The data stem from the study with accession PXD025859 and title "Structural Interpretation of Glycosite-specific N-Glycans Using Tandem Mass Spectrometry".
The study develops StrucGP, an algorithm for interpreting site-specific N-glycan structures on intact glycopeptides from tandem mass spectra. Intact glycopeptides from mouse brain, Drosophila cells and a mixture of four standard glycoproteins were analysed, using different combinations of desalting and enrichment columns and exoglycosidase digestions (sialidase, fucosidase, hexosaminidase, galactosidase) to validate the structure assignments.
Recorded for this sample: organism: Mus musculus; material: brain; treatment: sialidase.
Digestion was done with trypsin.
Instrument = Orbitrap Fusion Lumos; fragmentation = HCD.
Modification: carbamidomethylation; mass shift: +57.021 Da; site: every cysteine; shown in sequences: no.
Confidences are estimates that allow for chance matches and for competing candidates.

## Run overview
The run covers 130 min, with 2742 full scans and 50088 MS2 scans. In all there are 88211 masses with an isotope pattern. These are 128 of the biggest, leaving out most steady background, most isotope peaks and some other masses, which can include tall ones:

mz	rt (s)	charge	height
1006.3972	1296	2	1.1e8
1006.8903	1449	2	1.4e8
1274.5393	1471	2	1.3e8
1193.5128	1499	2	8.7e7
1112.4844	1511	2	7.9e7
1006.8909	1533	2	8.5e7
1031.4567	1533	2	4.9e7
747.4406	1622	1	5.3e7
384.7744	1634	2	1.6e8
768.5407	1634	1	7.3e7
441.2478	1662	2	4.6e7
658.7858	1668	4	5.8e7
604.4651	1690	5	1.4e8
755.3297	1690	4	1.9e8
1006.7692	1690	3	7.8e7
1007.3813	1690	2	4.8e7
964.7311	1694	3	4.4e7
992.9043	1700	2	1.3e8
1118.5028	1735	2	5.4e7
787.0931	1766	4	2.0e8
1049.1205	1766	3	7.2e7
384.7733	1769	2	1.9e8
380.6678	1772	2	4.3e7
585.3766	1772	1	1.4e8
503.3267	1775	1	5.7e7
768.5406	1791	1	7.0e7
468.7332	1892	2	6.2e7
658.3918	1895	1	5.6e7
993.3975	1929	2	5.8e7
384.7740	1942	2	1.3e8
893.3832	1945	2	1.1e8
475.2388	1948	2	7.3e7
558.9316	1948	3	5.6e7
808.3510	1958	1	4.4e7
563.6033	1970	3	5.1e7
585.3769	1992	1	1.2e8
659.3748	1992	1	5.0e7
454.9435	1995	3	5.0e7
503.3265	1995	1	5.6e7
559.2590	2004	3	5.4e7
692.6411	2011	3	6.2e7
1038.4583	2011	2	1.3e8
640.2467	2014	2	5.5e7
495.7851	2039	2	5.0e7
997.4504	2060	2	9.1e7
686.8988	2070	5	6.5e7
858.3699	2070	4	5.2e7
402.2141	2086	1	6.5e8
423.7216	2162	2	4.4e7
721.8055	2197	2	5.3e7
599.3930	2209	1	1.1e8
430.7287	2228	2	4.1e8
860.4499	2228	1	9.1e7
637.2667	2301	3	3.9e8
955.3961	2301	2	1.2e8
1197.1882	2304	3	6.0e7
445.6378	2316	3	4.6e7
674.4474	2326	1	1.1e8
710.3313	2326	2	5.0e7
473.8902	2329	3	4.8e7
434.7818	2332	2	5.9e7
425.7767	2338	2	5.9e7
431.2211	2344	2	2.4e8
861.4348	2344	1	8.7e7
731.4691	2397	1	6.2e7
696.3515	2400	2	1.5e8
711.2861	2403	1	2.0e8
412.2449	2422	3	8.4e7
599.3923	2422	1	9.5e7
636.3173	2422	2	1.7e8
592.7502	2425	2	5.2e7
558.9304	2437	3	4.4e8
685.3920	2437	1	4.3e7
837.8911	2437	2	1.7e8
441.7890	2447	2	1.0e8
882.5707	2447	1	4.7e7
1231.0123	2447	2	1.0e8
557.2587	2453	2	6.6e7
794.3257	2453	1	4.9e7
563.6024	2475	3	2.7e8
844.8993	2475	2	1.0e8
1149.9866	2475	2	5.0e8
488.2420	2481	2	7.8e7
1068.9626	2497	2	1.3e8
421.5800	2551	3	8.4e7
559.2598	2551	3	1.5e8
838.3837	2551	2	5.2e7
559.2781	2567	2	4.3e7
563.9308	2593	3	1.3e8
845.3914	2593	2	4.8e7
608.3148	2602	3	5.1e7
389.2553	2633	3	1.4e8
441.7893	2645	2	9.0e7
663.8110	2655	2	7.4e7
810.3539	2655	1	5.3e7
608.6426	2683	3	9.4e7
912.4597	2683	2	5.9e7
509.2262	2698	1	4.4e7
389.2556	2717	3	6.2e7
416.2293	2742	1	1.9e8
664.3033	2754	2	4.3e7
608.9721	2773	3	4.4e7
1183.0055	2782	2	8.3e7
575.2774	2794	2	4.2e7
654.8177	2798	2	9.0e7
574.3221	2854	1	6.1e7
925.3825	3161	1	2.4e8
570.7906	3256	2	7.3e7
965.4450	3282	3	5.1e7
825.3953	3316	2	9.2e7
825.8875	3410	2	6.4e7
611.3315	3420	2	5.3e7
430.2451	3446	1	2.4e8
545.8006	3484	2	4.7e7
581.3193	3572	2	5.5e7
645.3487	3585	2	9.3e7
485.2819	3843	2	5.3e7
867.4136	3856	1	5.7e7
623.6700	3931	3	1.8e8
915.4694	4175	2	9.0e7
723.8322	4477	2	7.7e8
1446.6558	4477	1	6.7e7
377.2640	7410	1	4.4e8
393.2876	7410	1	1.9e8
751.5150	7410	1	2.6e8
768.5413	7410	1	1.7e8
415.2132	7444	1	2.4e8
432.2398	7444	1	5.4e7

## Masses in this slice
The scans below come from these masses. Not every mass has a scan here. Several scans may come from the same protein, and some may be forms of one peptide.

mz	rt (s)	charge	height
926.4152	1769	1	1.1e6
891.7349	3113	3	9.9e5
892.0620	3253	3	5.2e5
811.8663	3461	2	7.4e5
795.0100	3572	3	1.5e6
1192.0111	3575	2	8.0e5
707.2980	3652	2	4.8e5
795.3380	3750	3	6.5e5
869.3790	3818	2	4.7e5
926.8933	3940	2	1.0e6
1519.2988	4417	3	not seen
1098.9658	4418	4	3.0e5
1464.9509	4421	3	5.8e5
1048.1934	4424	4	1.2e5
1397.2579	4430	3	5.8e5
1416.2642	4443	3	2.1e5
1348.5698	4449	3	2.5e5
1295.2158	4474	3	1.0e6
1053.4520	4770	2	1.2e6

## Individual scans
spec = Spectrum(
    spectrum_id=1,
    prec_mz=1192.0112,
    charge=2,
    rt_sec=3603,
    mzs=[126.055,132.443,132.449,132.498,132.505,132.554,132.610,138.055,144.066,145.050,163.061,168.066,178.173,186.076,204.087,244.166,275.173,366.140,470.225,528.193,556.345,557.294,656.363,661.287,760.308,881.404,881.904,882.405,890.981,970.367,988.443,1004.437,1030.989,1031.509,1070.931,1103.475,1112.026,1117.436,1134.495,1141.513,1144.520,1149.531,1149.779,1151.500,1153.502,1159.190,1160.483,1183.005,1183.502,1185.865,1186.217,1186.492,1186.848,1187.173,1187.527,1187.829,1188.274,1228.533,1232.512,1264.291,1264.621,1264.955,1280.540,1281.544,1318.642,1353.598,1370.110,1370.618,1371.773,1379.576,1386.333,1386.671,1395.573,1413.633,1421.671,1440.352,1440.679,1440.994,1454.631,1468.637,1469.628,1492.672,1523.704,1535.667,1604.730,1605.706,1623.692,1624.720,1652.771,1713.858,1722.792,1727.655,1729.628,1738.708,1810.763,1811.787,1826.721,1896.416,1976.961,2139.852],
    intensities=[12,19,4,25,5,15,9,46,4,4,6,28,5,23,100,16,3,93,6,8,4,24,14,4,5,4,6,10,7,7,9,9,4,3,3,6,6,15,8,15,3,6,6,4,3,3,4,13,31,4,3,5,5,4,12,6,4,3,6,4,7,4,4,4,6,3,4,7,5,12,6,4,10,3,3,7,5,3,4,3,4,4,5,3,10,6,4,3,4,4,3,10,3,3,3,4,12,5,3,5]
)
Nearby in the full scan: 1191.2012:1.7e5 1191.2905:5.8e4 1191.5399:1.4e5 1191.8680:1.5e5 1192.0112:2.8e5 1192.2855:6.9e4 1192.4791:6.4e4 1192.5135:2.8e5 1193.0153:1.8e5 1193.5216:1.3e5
Annotated peaks:
- y2, 244.166
- y5, 557.294
- y6, 656.363
- y9, 988.443
- y10, 1103.475
- y11, 1232.512
- y12, 1379.576
- y13, 1492.672
- y14, 1623.692
- y20^2, 1134.495
- b7, 760.308
- b9, 1004.437
- b10, 1151.500
- b11, 1280.540
- b12, 1395.573
- b15, 1727.655
- b16, 1826.721
- b19, 2139.852
- y14-H2O, 1605.706
- p-H2O^2, 1183.005
- p-NH3^2, 1183.502
- b11 isotope, 1281.544
Putative IDs:
1. DSAQKDDMIFEDCGN(+0.98)VPSEPK 98%
From: Sodium/potassium-transporting ATPase subunit beta-1 (Atp1b1, P14094)

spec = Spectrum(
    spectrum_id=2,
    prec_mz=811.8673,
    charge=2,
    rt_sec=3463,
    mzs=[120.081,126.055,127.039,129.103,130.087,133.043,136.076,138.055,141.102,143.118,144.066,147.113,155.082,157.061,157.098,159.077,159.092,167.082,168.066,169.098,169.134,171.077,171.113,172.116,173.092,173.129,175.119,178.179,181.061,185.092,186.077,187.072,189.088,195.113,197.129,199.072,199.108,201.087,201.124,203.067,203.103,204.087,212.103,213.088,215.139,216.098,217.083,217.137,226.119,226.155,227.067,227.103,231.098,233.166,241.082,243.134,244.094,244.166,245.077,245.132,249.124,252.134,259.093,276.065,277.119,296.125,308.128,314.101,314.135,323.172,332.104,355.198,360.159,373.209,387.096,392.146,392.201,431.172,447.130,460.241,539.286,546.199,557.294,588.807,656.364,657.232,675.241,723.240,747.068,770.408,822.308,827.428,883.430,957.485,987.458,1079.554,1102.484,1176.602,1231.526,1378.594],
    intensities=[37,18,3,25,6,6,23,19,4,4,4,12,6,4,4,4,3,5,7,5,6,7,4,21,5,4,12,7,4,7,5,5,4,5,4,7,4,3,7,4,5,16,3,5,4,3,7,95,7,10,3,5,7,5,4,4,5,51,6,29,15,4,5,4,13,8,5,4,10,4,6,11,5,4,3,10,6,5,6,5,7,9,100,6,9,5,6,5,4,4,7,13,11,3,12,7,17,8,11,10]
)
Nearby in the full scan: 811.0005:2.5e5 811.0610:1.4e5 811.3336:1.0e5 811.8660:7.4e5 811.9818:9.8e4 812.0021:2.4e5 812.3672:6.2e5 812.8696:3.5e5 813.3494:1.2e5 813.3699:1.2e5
Compared with scan 1, this peptide measures about 760.29 Da lighter. Shared peaks include scan 1's y2, y5 and y6.
Annotated peaks:
- y1, 147.113
- y2, 244.166
- y3, 373.209
- y4, 460.241
- y5, 557.294
- y6, 656.364
- y7, 770.408
- y8, 827.428
- y9, 987.458
- y10, 1102.484
- y11, 1231.526
- y12, 1378.594
- b2, 245.132
- b3, 392.201
- y1-H2O, 129.103
- y1-NH3, 130.087
- y2-H2O, 226.155
- y3-H2O, 355.198
- y5-H2O, 539.286
- a2, 217.137
- internal-PS-CO, 157.098
- internal-PS-H2O, 167.082
- internal-VP-CO, 169.134
- internal-PS, 185.092
- internal-SE-CO, 189.088
- internal-VP, 197.129
- internal-SE-H2O, 199.072
- internal-EP-CO, 199.108
- internal-SE, 217.083
- internal-ED-H2O, 227.067
- internal-EP, 227.103
- internal-ED, 245.077
- internal-FE-CO, 249.124
- internal-DC, 276.065
- internal-FE, 277.119
- internal-PSE-H2O, 296.125
- internal-PSE, 314.135
- internal-CGN, 332.104
- internal-FED, 392.146
- internal-CGNV, 431.172
- internal-DCGN, 447.130
- Imm-F, 120.081
- Imm-C(cam), 133.043
Putative IDs:
1. MIFEDCGNVPSEPK 99%
From: Sodium/potassium-transporting ATPase subunit beta-1 (Atp1b1, P14094)

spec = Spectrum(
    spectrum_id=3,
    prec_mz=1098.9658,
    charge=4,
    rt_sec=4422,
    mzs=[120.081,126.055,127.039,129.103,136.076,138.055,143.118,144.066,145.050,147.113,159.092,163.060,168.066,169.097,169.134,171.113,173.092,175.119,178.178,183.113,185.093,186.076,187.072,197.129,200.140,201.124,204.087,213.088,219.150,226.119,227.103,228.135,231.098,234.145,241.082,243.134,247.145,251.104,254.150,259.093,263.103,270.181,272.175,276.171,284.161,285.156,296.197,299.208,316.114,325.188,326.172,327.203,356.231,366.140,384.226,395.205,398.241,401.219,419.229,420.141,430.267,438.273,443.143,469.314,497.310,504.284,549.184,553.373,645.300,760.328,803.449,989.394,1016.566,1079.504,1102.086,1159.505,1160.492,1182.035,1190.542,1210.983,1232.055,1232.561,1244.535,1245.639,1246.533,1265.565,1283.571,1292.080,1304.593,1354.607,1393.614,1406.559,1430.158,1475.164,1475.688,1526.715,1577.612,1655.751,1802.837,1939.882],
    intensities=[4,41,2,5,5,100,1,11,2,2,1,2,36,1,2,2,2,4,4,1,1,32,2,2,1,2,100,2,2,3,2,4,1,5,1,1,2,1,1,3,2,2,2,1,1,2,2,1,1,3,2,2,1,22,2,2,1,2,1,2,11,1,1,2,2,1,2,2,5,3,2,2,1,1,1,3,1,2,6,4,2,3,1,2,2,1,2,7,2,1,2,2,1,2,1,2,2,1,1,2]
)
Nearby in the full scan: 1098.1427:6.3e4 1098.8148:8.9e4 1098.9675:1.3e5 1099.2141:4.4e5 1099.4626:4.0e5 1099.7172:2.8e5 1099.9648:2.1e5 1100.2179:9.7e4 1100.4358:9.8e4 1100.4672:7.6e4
Annotated peaks:
- y1, 175.119
- y3, 395.205
- y5, 645.300
- y6, 760.328
- y8, 989.394
- y10, 1159.505
- y11, 1246.533
- y12, 1406.559
- b2, 276.171
- b4, 504.284
- b6, 803.449
- ox HexNAc fragment, 138.055
- ox HexNAc fragment, 144.066
- ox HexNAc-2H2O, 168.066
- ox HexNAc-H2O, 186.076
- ox HexNAc, 204.087
- ox HexHexNAc, 366.140
- Y0^2, 1190.542
- Y1^2, 1292.080
- Y2^2, 1393.614
- internal-LG-CO, 143.118
- internal-LG, 171.113
- internal-LN-CO, 200.140
- internal-LN, 228.135
- internal-SY, 251.104
- internal-LGN, 285.156
- Imm-F, 120.081
- Imm-Y, 136.076
- Imm-W, 159.092
Putative IDs:
1. FKLDWLGNCSGLNDDSYGYR plus an N-glycan near 2013 Da; its composition is open 90%
From: Sodium/potassium-transporting ATPase subunit beta-1 (Atp1b1, P14094)

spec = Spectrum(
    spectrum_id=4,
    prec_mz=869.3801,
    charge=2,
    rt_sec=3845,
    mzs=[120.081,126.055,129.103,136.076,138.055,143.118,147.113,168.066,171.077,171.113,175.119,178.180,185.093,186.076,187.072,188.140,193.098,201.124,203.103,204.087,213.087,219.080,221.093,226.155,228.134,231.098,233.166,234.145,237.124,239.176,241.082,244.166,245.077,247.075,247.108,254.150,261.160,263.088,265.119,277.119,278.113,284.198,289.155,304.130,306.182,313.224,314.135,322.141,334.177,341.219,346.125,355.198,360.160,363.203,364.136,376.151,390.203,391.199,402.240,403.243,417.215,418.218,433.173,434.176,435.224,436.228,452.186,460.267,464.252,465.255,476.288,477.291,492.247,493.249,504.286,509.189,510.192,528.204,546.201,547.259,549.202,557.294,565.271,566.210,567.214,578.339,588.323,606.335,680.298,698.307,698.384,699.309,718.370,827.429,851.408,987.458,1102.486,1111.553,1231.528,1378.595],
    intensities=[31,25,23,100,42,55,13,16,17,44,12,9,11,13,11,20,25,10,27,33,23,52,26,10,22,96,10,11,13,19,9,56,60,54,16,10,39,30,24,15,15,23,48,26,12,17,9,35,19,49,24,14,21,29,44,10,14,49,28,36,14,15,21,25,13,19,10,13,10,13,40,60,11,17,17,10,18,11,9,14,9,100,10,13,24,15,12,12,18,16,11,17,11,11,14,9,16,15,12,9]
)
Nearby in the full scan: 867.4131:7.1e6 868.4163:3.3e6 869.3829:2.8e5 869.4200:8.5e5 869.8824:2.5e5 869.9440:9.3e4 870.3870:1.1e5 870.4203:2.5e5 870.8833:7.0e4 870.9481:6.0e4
Against scan 2, this peptide measures about 115.03 Da heavier. The peaks in common include scan 2's y1, y2, y5, y8, y9, y10, y11 and y12. Moved by the same mass: scan 2's b2 to 360.160 (b3 here).
Annotated peaks:
- y1, 147.113
- y2, 244.166
- y5, 557.294
- y8, 827.429
- y9, 987.458
- y10, 1102.486
- y11, 1231.528
- y12, 1378.595
- b2, 247.075
- b3, 360.160
- y1-H2O, 129.103
- y2-H2O, 226.155
- y3-H2O, 355.198
- a2, 219.080
- Imm-F, 120.081
Putative IDs:
1. DMIFEDCGNVPSEPK 99%
From: Sodium/potassium-transporting ATPase subunit beta-1 (Atp1b1, P14094)

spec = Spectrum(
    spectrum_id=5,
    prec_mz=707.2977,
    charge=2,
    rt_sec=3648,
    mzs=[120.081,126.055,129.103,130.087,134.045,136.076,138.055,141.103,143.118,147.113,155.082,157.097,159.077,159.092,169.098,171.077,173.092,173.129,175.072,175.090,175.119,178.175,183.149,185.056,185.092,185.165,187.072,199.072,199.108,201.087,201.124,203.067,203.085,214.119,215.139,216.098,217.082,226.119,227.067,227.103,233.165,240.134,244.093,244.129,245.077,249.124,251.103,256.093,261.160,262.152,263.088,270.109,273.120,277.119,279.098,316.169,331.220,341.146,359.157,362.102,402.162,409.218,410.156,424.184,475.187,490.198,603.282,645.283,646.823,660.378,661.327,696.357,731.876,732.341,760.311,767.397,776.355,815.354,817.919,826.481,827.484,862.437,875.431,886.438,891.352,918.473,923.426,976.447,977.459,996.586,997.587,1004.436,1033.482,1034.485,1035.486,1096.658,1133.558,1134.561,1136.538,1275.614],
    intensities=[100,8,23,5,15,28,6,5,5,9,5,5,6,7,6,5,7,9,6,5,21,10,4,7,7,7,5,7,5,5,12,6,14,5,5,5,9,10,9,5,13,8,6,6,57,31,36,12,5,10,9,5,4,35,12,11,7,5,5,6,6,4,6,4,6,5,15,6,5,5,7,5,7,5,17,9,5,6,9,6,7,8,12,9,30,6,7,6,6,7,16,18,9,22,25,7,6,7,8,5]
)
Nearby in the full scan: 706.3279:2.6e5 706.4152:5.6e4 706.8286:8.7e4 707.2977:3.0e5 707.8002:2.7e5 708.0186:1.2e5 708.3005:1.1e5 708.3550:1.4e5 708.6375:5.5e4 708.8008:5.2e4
Against scan 1, this peptide measures about 969.43 Da lighter. The peaks in common include that scan's b7 and b9. Moved by the same mass: scan 1's y10 to 134.045 (y1 here), y11 to 263.088 (y2 here), y12 to 410.156 (y3 here).
Annotated peaks:
- y1, 134.045
- y2, 263.088
- y3, 410.156
- b2, 203.067
- b4, 402.162
- b6, 645.283
- b7, 760.311
- b8, 891.352
- b9, 1004.436
- y2-H2O, 245.077
- b2-H2O, 185.056
- b3-H2O, 256.093
- a2, 175.072
- a9, 976.447
- internal-KDD, 359.157
- internal-DDM, 362.102
- internal-DDMI, 475.187
- internal-KDDM, 490.198
- Imm-F, 120.081
- a9 isotope, 977.459
Putative IDs:
1. DSAQKDDMIFED 99%
From: Sodium/potassium-transporting ATPase subunit beta-1 (Atp1b1, P14094)

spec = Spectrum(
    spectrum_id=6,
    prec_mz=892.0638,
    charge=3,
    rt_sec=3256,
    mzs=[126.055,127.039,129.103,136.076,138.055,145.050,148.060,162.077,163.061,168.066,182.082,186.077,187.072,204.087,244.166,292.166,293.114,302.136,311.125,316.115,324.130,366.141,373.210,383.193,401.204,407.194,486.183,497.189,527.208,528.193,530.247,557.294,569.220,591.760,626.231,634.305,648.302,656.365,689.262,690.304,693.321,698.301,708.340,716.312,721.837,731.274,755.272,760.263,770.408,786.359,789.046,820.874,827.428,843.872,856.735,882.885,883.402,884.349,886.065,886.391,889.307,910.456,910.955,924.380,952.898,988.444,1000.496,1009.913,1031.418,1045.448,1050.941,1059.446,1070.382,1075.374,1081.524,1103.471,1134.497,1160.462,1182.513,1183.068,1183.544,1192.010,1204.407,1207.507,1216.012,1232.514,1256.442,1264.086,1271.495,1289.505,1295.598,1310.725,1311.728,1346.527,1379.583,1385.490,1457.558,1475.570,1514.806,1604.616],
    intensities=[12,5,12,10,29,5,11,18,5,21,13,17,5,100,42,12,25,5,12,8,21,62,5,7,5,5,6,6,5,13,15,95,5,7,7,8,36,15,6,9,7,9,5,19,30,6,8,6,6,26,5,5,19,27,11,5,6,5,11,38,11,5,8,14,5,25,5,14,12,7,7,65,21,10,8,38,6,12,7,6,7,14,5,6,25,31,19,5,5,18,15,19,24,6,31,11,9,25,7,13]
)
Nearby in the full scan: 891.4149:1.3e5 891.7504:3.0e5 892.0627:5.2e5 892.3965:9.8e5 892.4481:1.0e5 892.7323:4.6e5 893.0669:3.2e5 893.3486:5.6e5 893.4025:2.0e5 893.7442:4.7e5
Against scan 1, this peptide measures about 291.16 Da heavier. Recurring here: that scan's y2, y5, y6, y9, y10, y11, y12 and y20^2. Moved by the same mass: that scan's b9 to 1295.598 (b11 here).
Annotated peaks:
- y2, 244.166
- y3, 373.210
- y5, 557.294
- y6, 656.365
- y9, 988.444
- y10, 1103.471
- y11, 1232.514
- y12, 1379.583
- y20^2, 1134.497
- y21^2, 1192.010
- b2, 292.166
- b3, 407.194
- b6, 693.321
- b10, 1182.513
- b10^2, 591.760
- b11, 1295.598
- b11^2, 648.302
- b12^2, 721.837
- b13^2, 786.359
- b14^2, 843.872
- b17^2, 1009.913
- b18^2, 1059.446
- b21^2, 1216.012
- y1-H2O, 129.103
- b18-NH3^2, 1050.941
- b21-NH3^2, 1207.507
- p-H2O^3, 886.065
- p-NH3^3, 886.391
- Imm-Y, 136.076
Putative IDs:
1. YKDSAQKDDMIFEDCGN(+0.98)VPSEPK 55%
From: Sodium/potassium-transporting ATPase subunit beta-1 (Atp1b1, P14094), if the peptide is right

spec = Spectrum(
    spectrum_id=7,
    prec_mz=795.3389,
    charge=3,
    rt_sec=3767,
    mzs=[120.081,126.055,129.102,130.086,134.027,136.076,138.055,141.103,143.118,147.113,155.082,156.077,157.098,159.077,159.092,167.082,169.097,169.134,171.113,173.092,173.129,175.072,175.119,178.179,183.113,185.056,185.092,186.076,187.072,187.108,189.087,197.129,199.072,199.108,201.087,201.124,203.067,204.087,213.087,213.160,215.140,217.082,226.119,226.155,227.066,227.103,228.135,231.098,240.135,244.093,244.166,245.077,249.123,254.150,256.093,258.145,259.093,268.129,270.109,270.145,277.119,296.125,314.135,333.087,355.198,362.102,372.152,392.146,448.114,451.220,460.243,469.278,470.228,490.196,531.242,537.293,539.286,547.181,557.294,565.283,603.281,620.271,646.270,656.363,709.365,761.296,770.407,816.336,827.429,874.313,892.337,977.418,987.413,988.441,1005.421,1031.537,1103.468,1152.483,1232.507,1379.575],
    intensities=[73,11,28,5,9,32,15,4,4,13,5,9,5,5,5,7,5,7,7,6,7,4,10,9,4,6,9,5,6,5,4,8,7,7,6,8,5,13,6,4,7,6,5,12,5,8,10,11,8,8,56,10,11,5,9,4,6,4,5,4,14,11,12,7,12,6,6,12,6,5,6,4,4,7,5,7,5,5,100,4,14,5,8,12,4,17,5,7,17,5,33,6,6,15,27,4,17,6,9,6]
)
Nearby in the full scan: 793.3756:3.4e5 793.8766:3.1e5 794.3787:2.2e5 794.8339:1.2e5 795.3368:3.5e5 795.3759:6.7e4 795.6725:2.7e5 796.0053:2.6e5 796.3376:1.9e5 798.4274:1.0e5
Compared with scan 1, the neutral mass is about 0.99 Da heavier. Recurring here: that scan's y2, y5, y6, y9, y10, y11 and y12. Shifted by that mass: scan 1's b7 to 761.296, b9 to 1005.421, b10 to 1152.483.
Annotated peaks:
- y1, 147.113
- y2, 244.166
- y3^2, 187.108
- y4, 460.243
- y5, 557.294
- y6, 656.363
- y9, 988.441
- y10, 1103.468
- y11, 1232.507
- y12, 1379.575
- b2, 203.067
- b5, 531.242
- b6, 646.270
- b7, 761.296
- b8, 892.337
- b9, 1005.421
- b10, 1152.483
- y1-H2O, 129.102
- y1-NH3, 130.086
- y2-H2O, 226.155
- y3-H2O, 355.198
- y5-H2O, 539.286
- y5-H2O^2, 270.145
- b2-H2O, 185.056
- b3-H2O, 256.093
- b9-H2O, 987.413
- a2, 175.072
- internal-PS-CO, 157.098
- internal-SA, 159.077
- internal-PS-H2O, 167.082
- internal-VP-CO, 169.134
- internal-AQ(+0.98)-CO, 173.092
- internal-PS, 185.092
- internal-SE-CO, 189.087
- internal-VP, 197.129
- internal-SE-H2O, 199.072
- internal-EP-CO, 199.108
- internal-AQ(+0.98), 201.087
- internal-SE, 217.082
- internal-ED-H2O, 227.066
- internal-EP, 227.103
- internal-ED, 245.077
- internal-FE-CO, 249.123
- internal-Q(+0.98)K, 258.145
- internal-FE, 277.119
- internal-PSE-H2O, 296.125
- internal-PSE, 314.135
- internal-DCG, 333.087
- internal-DDM, 362.102
- internal-FED, 392.146
- internal-DCGN(+0.98), 448.114
- internal-KDDM, 490.196
- Imm-F, 120.081
Putative IDs:
1. DSAQ(+0.98)KDDMIFEDCGN(+0.98)VPSEPK 98%
From: Sodium/potassium-transporting ATPase subunit beta-1 (Atp1b1, P14094)

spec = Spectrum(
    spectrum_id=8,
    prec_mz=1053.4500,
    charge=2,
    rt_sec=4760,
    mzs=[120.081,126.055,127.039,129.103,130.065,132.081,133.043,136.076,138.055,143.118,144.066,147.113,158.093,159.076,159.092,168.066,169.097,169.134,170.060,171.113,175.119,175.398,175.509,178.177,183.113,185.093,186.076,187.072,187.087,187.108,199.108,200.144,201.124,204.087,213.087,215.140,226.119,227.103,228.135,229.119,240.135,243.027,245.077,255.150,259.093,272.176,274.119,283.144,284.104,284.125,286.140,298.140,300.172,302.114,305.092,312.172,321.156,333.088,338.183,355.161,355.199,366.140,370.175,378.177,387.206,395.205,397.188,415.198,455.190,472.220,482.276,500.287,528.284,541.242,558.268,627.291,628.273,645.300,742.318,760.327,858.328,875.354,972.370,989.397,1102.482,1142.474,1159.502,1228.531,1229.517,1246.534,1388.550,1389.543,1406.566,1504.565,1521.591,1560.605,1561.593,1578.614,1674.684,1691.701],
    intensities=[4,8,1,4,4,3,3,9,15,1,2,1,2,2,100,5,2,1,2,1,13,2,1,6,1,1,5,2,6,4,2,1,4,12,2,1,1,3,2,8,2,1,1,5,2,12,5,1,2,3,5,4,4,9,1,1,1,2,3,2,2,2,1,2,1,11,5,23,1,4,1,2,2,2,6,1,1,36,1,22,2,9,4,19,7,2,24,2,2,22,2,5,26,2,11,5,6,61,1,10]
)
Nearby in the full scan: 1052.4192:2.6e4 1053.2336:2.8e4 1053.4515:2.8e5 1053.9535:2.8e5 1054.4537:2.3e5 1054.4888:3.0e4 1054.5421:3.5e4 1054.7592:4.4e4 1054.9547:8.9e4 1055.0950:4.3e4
Annotated peaks:
- y1, 175.119
- y2, 338.183
- y3, 395.205
- y4, 558.268
- y5, 645.300
- y6, 760.327
- y7, 875.354
- y8, 989.397
- y9, 1102.482
- y10, 1159.502
- y11, 1246.534
- y12, 1406.566
- y13, 1521.591
- y14, 1578.614
- y15, 1691.701
- b2, 229.119
- b3, 415.198
- b4, 528.284
- y1-NH3, 158.093
- y2-NH3, 321.156
- y3-NH3, 378.177
- y4-NH3, 541.242
- y5-H2O, 627.291
- y5-NH3, 628.273
- y6-H2O, 742.318
- y7-NH3, 858.328
- y8-NH3, 972.370
- y10-NH3, 1142.474
- y11-H2O, 1228.531
- y11-NH3, 1229.517
- y12-H2O, 1388.550
- y12-NH3, 1389.543
- y13-NH3, 1504.565
- y14-H2O, 1560.605
- y14-NH3, 1561.593
- y15-NH3, 1674.684
- b3-H2O, 397.188
- a2, 201.124
- a3, 387.206
- a4, 500.287
- internal-LG-CO, 143.118
- internal-LG, 171.113
- internal-LN, 228.135
- internal-WL-CO, 272.176
- internal-DW-CO, 274.119
- internal-LGN(+0.98), 286.140
- internal-WL, 300.172
- internal-DW, 302.114
- internal-CSG, 305.092
- internal-GN(+0.98)C, 333.088
- internal-DWLG, 472.220
- Imm-C(cam), 133.043
- Imm-Y, 136.076
- Imm-W, 159.092
Putative IDs:
1. LDWLGN(+0.98)CSGLNDDSYGYR 99%
From: Sodium/potassium-transporting ATPase subunit beta-1 (Atp1b1, P14094)

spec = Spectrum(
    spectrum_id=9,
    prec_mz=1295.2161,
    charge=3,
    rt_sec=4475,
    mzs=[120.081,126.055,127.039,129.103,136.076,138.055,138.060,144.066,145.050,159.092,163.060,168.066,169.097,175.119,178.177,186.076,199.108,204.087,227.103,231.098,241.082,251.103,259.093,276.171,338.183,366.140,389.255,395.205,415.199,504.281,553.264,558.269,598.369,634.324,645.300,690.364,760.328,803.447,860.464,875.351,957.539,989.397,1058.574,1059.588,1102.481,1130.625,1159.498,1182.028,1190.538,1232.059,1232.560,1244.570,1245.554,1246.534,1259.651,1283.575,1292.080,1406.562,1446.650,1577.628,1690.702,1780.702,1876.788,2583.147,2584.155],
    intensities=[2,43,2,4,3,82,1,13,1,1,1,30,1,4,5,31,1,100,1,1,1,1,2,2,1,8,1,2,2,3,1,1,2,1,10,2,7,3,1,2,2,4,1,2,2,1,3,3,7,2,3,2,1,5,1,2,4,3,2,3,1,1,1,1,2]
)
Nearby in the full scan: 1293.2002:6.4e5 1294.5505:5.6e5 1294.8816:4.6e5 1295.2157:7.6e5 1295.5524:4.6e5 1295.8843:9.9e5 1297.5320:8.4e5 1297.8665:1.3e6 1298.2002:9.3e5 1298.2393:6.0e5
Annotated peaks:
- y1, 175.119
- y2, 338.183
- y3, 395.205
- y4, 558.269
- y5, 645.300
- y6, 760.328
- y7, 875.351
- y8, 989.397
- y9, 1102.481
- y10, 1159.498
- y11, 1246.534
- y12, 1406.562
- y14, 1577.628
- y15, 1690.702
- y16, 1876.788
- b2, 276.171
- b3, 389.255
- b4, 504.281
- b5, 690.364
- b6, 803.447
- b7, 860.464
- ox HexNAc fragment, 138.055
- ox HexNAc fragment, 144.066
- ox HexNAc-2H2O, 168.066
- ox HexNAc-H2O, 186.076
- ox HexNAc, 204.087
- ox HexHexNAc, 366.140
- Y0^2, 1190.538
- Y1^2, 1292.080
- Y1, 2583.147
- internal-SY, 251.103
- internal-LDW, 415.199
- Imm-F, 120.081
- Imm-Y, 136.076
- Imm-W, 159.092
- Y1 isotope, 2584.155
Putative IDs:
1. FKLDWLGN(+1501.56)CSGLNDDSYGYR via the M+2 peak 90%
From: Sodium/potassium-transporting ATPase subunit beta-1 (Atp1b1, P14094)

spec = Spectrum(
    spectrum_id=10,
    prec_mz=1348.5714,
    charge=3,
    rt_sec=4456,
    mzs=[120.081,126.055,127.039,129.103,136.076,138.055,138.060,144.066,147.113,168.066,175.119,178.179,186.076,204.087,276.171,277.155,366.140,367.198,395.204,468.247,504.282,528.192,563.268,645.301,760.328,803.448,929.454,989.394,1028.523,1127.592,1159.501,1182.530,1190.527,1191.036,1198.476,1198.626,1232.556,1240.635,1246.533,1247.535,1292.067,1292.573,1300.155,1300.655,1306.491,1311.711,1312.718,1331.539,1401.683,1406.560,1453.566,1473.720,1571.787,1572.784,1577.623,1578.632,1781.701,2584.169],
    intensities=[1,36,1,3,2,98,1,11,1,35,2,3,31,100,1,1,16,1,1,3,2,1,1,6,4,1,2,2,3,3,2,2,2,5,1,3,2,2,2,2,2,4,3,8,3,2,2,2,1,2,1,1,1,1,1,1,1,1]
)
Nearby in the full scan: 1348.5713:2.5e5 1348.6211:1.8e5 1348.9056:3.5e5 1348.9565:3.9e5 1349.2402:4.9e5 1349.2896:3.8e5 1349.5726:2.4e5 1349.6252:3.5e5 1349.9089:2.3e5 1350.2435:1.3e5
Annotated peaks:
- y1, 175.119
- y3, 395.204
- y5, 645.301
- y6, 760.328
- y8, 989.394
- y10, 1159.501
- y11, 1246.533
- y12, 1406.560
- y14, 1577.623
- b2, 276.171
- b4, 504.282
- b6, 803.448
- ox HexNAc fragment, 138.055
- ox HexNAc fragment, 144.066
- ox HexNAc-2H2O, 168.066
- ox HexNAc-H2O, 186.076
- ox HexNAc, 204.087
- ox HexHexNAc, 366.140
- ox Hex2HexNAc, 528.192
- Y0^2, 1190.527
- Y1^2, 1292.067
- Imm-F, 120.081
- Imm-Y, 136.076
- Y0^2 isotope, 1191.036
- y11 isotope, 1247.535
- Y1^2 isotope, 1292.573
- y14 isotope, 1578.632
Putative IDs:
1. FKLDWLGN(+1663.61)CSGLNDDSYGYR 90%
From: Sodium/potassium-transporting ATPase subunit beta-1 (Atp1b1, P14094)

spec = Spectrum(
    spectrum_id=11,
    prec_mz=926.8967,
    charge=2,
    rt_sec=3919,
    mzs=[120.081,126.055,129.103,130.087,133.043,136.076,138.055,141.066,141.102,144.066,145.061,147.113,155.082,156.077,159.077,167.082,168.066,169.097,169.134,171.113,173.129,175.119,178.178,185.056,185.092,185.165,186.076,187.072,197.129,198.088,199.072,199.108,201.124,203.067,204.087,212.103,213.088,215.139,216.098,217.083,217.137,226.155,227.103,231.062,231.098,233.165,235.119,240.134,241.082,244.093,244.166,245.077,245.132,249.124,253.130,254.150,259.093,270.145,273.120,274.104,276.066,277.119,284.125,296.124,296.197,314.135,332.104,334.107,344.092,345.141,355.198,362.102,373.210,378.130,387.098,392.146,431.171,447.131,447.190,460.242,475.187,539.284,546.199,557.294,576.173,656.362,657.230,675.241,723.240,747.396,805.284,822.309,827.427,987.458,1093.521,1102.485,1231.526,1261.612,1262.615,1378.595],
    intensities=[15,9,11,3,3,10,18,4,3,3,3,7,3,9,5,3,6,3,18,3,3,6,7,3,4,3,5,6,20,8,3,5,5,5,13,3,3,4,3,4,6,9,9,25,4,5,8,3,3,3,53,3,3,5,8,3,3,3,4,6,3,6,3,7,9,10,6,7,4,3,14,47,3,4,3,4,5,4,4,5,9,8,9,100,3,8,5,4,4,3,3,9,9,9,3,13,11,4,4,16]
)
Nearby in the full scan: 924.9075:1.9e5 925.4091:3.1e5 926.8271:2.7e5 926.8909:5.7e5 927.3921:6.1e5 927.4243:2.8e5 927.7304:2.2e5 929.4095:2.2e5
Against scan 4, the neutral mass is about 115.03 Da heavier. The peaks in common include scan 4's y1, y2, y5, y8, y9, y10, y11 and y12. Moved by the same mass: that scan's b2 to 362.102 (b3 here), b3 to 475.187 (b4 here).
Annotated peaks:
- y1, 147.113
- y2, 244.166
- y3, 373.210
- y4, 460.242
- y5, 557.294
- y6, 656.362
- y8, 827.427
- y9, 987.458
- y10, 1102.485
- y11, 1231.526
- y12, 1378.595
- b2, 231.062
- b3, 362.102
- b4, 475.187
- y1-H2O, 129.103
- y1-NH3, 130.087
- y2-H2O, 226.155
- y3-H2O, 355.198
- y5-H2O, 539.284
- b3-H2O, 344.092
- a2, 203.067
- a3, 334.107
- a4, 447.190
- internal-PS-H2O, 167.082
- internal-VP-CO, 169.134
- internal-PS, 185.092
- internal-VP, 197.129
- internal-SE-H2O, 199.072
- internal-EP-CO, 199.108
- internal-SE, 217.083
- internal-MI-CO, 217.137
- internal-EP, 227.103
- internal-ED, 245.077
- internal-MI, 245.132
- internal-FE-CO, 249.124
- internal-DC, 276.066
- internal-FE, 277.119
- internal-PSE-H2O, 296.124
- internal-PSE, 314.135
- internal-CGN, 332.104
- internal-FED, 392.146
- internal-CGNV, 431.171
- internal-DCGN, 447.131
- Imm-F, 120.081
- Imm-C(cam), 133.043
Putative IDs:
1. DDMIFEDCGNVPSEPK 99%
From: Sodium/potassium-transporting ATPase subunit beta-1 (Atp1b1, P14094)

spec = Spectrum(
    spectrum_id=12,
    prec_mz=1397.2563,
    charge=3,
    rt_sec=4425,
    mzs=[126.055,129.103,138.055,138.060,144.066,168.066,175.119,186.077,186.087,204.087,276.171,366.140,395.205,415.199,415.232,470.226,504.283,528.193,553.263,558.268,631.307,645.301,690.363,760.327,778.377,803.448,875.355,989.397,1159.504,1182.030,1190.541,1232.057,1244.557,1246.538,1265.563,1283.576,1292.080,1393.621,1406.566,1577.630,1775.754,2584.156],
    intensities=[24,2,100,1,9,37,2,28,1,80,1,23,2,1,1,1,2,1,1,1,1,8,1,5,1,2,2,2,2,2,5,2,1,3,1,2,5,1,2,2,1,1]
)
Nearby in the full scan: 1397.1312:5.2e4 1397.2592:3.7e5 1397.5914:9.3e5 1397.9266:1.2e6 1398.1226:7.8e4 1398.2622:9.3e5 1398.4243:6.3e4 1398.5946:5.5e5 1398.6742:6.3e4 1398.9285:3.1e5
Annotated peaks:
- y1, 175.119
- y3, 395.205
- y4, 558.268
- y5, 645.301
- y6, 760.327
- y7, 875.355
- y8, 989.397
- y10, 1159.504
- y11, 1246.538
- y12, 1406.566
- y14, 1577.630
- b2, 276.171
- b4, 504.283
- b5, 690.363
- b6, 803.448
- ox HexNAc fragment, 138.055
- ox HexNAc fragment, 144.066
- ox HexNAc-2H2O, 168.066
- ox HexNAc-H2O, 186.077
- ox HexNAc, 204.087
- ox HexHexNAc, 366.140
- ox Hex2HexNAc, 528.193
- Y0^2, 1190.541
- Y1^2, 1292.080
- Y2^2, 1393.621
- internal-LDW, 415.199
Putative IDs:
1. FKLDWLGNCSGLNDDSYGYR, glycosylated (about 1810 Da of glycan, composition uncertain) 90%
From: Sodium/potassium-transporting ATPase subunit beta-1 (Atp1b1, P14094)

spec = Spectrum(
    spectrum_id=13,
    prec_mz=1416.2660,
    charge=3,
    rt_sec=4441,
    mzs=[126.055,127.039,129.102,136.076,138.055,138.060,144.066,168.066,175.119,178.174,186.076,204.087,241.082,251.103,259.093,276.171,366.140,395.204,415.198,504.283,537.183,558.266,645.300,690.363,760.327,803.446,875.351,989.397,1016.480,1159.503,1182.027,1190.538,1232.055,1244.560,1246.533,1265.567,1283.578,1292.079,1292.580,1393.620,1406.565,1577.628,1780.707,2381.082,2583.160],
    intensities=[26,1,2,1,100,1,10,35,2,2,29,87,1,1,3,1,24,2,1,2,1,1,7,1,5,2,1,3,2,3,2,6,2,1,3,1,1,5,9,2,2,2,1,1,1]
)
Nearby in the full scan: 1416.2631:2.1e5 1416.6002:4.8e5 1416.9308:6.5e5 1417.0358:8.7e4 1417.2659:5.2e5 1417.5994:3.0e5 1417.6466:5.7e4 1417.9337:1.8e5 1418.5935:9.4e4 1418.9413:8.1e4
Annotated peaks:
- y1, 175.119
- y3, 395.204
- y4, 558.266
- y5, 645.300
- y6, 760.327
- y7, 875.351
- y8, 989.397
- y10, 1159.503
- y11, 1246.533
- y12, 1406.565
- y14, 1577.628
- b2, 276.171
- b4, 504.283
- b5, 690.363
- b6, 803.446
- ox HexNAc fragment, 138.055
- ox HexNAc fragment, 144.066
- ox HexNAc-2H2O, 168.066
- ox HexNAc-H2O, 186.076
- ox HexNAc, 204.087
- ox HexHexNAc, 366.140
- Y0^2, 1190.538
- Y1^2, 1292.079
- Y2^2, 1393.620
- Y1, 2583.160
- internal-SY, 251.103
- internal-LDW, 415.198
- Imm-Y, 136.076
- Y1^2 isotope, 1292.580
Putative IDs:
1. FKLDWLGN(+1866.69)CSGLNDDSYGYR 90%
From: Sodium/potassium-transporting ATPase subunit beta-1 (Atp1b1, P14094)

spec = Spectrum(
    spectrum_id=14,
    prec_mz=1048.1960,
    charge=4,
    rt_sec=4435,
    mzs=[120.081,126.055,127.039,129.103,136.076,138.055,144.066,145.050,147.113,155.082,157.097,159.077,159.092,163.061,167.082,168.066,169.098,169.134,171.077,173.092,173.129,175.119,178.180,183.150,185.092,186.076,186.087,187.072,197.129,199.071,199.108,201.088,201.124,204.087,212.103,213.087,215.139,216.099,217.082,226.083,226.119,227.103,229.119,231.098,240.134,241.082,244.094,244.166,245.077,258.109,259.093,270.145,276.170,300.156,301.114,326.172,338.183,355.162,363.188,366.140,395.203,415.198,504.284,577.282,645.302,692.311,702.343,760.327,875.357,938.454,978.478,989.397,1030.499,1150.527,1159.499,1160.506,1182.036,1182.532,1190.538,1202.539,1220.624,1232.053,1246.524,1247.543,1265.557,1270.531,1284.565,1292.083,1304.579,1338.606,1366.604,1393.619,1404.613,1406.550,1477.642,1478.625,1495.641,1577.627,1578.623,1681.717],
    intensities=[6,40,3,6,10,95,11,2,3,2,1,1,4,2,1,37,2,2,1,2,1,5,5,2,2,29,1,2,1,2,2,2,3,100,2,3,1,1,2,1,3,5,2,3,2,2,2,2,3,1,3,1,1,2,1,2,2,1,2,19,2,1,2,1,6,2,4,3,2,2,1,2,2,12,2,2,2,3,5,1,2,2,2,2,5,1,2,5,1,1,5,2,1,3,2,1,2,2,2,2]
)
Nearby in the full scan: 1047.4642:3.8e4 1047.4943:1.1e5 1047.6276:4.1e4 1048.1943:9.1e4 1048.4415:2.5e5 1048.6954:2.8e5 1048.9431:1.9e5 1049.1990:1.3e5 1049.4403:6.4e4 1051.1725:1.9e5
Annotated peaks:
- y1, 175.119
- y2, 338.183
- y3, 395.203
- y5, 645.302
- y6, 760.327
- y7, 875.357
- y8, 989.397
- y10, 1159.499
- y11, 1246.524
- y12, 1406.550
- y14, 1577.627
- b2, 276.170
- b4, 504.284
- ox HexNAc fragment, 138.055
- ox HexNAc fragment, 144.066
- ox HexNAc-2H2O, 168.066
- ox HexNAc-H2O, 186.076
- ox HexNAc, 204.087
- ox HexHexNAc, 366.140
- Y0^2, 1190.538
- Y1^2, 1292.083
- Y2^2, 1393.619
- internal-LD-CO, 201.124
- internal-LD, 229.119
- internal-LDW, 415.198
- Imm-F, 120.081
- Imm-Y, 136.076
- Imm-W, 159.092
- y10 isotope, 1160.506
- y14 isotope, 1578.623
Putative IDs:
1. FKLDWLGNCSGLNDDSYGYR plus an N-glycan near 1810 Da; its composition is open 90%
From: Sodium/potassium-transporting ATPase subunit beta-1 (Atp1b1, P14094)

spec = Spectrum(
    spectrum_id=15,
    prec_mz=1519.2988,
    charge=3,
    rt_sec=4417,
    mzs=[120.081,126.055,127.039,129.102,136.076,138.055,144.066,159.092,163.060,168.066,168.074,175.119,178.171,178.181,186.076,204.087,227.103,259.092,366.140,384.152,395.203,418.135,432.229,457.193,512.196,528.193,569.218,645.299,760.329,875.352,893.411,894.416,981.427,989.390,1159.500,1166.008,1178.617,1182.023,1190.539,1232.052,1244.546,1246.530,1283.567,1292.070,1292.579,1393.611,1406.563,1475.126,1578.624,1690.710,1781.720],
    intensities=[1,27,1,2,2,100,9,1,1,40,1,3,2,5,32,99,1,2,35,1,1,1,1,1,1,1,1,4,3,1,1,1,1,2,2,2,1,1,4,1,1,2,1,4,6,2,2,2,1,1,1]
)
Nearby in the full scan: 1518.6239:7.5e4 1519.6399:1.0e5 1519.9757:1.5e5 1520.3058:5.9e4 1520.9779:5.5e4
Annotated peaks:
- y1, 175.119
- y3, 395.203
- y5, 645.299
- y6, 760.329
- y7, 875.352
- y8, 989.390
- y10, 1159.500
- y11, 1246.530
- y12, 1406.563
- y15, 1690.710
- ox HexNAc fragment, 138.055
- ox HexNAc fragment, 144.066
- ox HexNAc-2H2O, 168.066
- ox HexNAc-H2O, 186.076
- ox HexNAc, 204.087
- ox HexHexNAc, 366.140
- ox HexHexNAcFuc, 512.196
- ox Hex2HexNAc, 528.193
- Y0^2, 1190.539
- Y1^2, 1292.070
- Y2^2, 1393.611
- Imm-F, 120.081
- Imm-Y, 136.076
- Imm-W, 159.092
- Y1^2 isotope, 1292.579
Putative IDs:
1. FKLDWLGN(+2174.80)CSGLNDDSYGYR via the M+1 peak 90%
From: Sodium/potassium-transporting ATPase subunit beta-1 (Atp1b1, P14094)

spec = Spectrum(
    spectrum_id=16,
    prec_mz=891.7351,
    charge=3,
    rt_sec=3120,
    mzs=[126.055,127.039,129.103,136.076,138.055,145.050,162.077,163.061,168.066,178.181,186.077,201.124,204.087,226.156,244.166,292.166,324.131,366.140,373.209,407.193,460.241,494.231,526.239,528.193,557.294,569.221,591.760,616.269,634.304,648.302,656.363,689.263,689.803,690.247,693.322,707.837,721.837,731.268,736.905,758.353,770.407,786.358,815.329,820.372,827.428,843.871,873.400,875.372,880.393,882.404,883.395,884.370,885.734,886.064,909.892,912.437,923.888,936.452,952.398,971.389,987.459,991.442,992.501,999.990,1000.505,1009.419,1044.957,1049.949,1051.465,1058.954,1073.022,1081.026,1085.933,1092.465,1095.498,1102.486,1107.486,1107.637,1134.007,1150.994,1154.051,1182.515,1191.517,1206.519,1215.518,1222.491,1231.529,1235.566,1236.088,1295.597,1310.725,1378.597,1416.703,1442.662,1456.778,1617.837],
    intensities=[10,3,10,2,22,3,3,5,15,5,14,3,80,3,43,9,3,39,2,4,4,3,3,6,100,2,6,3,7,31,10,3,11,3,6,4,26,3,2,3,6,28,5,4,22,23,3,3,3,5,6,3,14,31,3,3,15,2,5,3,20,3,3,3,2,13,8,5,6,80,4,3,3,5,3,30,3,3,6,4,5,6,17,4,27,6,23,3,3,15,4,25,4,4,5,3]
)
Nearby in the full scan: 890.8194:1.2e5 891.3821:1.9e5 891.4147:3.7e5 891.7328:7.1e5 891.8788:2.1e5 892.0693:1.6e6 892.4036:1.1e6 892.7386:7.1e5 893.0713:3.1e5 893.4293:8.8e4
Relative to scan 11, this peptide measures about 820.40 Da heavier. The peaks in common include scan 11's y4, y5, y6, y8, y9, y10, y11 and y12. Moved by the same mass: that scan's b2 to 1051.465 (b9 here), b3 to 1182.515 (b10 here), b4 to 1295.597 (b11 here).
Annotated peaks:
- y2, 244.166
- y3, 373.209
- y4, 460.241
- y5, 557.294
- y6, 656.363
- y7, 770.407
- y8, 827.428
- y9, 987.459
- y10, 1102.486
- y11, 1231.529
- y11^2, 616.269
- y12, 1378.597
- y12^2, 689.803
- y20^2, 1134.007
- y21^2, 1191.517
- b2, 292.166
- b3, 407.193
- b4, 494.231
- b6, 693.322
- b8, 936.452
- b9, 1051.465
- b9^2, 526.239
- b10, 1182.515
- b10^2, 591.760
- b11, 1295.597
- b11^2, 648.302
- b12, 1442.662
- b12^2, 721.837
- b13^2, 786.358
- b14^2, 843.871
- b15^2, 923.888
- b16^2, 952.398
- b17^2, 1009.419
- b18^2, 1058.954
- b19^2, 1107.486
- b20^2, 1150.994
- b21^2, 1215.518
- y1-H2O, 129.103
- y2-H2O, 226.156
- b18-H2O^2, 1049.949
- b21-H2O^2, 1206.519
- p-H2O^3, 885.734
- p-NH3^3, 886.064
- Imm-Y, 136.076
Putative IDs:
1. YKDSAQKDDMIFEDCGNVPSEPK 99%
From: Sodium/potassium-transporting ATPase subunit beta-1 (Atp1b1, P14094)

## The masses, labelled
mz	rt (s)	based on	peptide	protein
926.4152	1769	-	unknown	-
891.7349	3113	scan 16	YKDSAQKDDMIFEDCGNVPSEPK	Atp1b1
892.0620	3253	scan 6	YKDSAQKDDMIFEDCGN(+0.98)VPSEPK (uncertain)	Atp1b1, if the peptide is right
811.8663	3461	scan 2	MIFEDCGNVPSEPK	Atp1b1
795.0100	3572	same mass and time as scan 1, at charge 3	DSAQKDDMIFEDCGN(+0.98)VPSEPK	Atp1b1
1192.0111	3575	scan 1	DSAQKDDMIFEDCGN(+0.98)VPSEPK	Atp1b1
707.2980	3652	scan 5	DSAQKDDMIFED	Atp1b1
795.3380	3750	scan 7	DSAQ(+0.98)KDDMIFEDCGN(+0.98)VPSEPK	Atp1b1
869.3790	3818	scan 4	DMIFEDCGNVPSEPK	Atp1b1
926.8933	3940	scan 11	DDMIFEDCGNVPSEPK	Atp1b1
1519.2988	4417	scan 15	FKLDWLGN(+2174.80)CSGLNDDSYGYR via the M+1 peak	Atp1b1
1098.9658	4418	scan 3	FKLDWLGNCSGLNDDSYGYR, glycosylated (about 2013 Da of glycan, composition uncertain)	Atp1b1
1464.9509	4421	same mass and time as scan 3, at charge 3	FKLDWLGNCSGLNDDSYGYR plus an N-glycan near 2013 Da; its composition is open	Atp1b1
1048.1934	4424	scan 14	FKLDWLGNCSGLNDDSYGYR with an N-glycan of about 1810 Da, composition not settled	Atp1b1
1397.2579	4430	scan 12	FKLDWLGNCSGLNDDSYGYR, glycosylated (about 1810 Da of glycan, composition uncertain)	Atp1b1
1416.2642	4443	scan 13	FKLDWLGN(+1866.69)CSGLNDDSYGYR	Atp1b1
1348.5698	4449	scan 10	FKLDWLGN(+1663.61)CSGLNDDSYGYR	Atp1b1
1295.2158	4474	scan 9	FKLDWLGN(+1501.56)CSGLNDDSYGYR via the M+2 peak	Atp1b1
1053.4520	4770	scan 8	LDWLGN(+0.98)CSGLNDDSYGYR	Atp1b1

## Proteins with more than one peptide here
- Scans 1, 2, 3, 4, 5, 7, 8, 9, 10, 11, 12, 13, 14, 15 and 16: 8 peptides of Sodium/potassium-transporting ATPase subunit beta-1 (Atp1b1, P14094). These scans cover residues 112-134 and 151-170 of its 304 residues. Scan 6 may belong here too.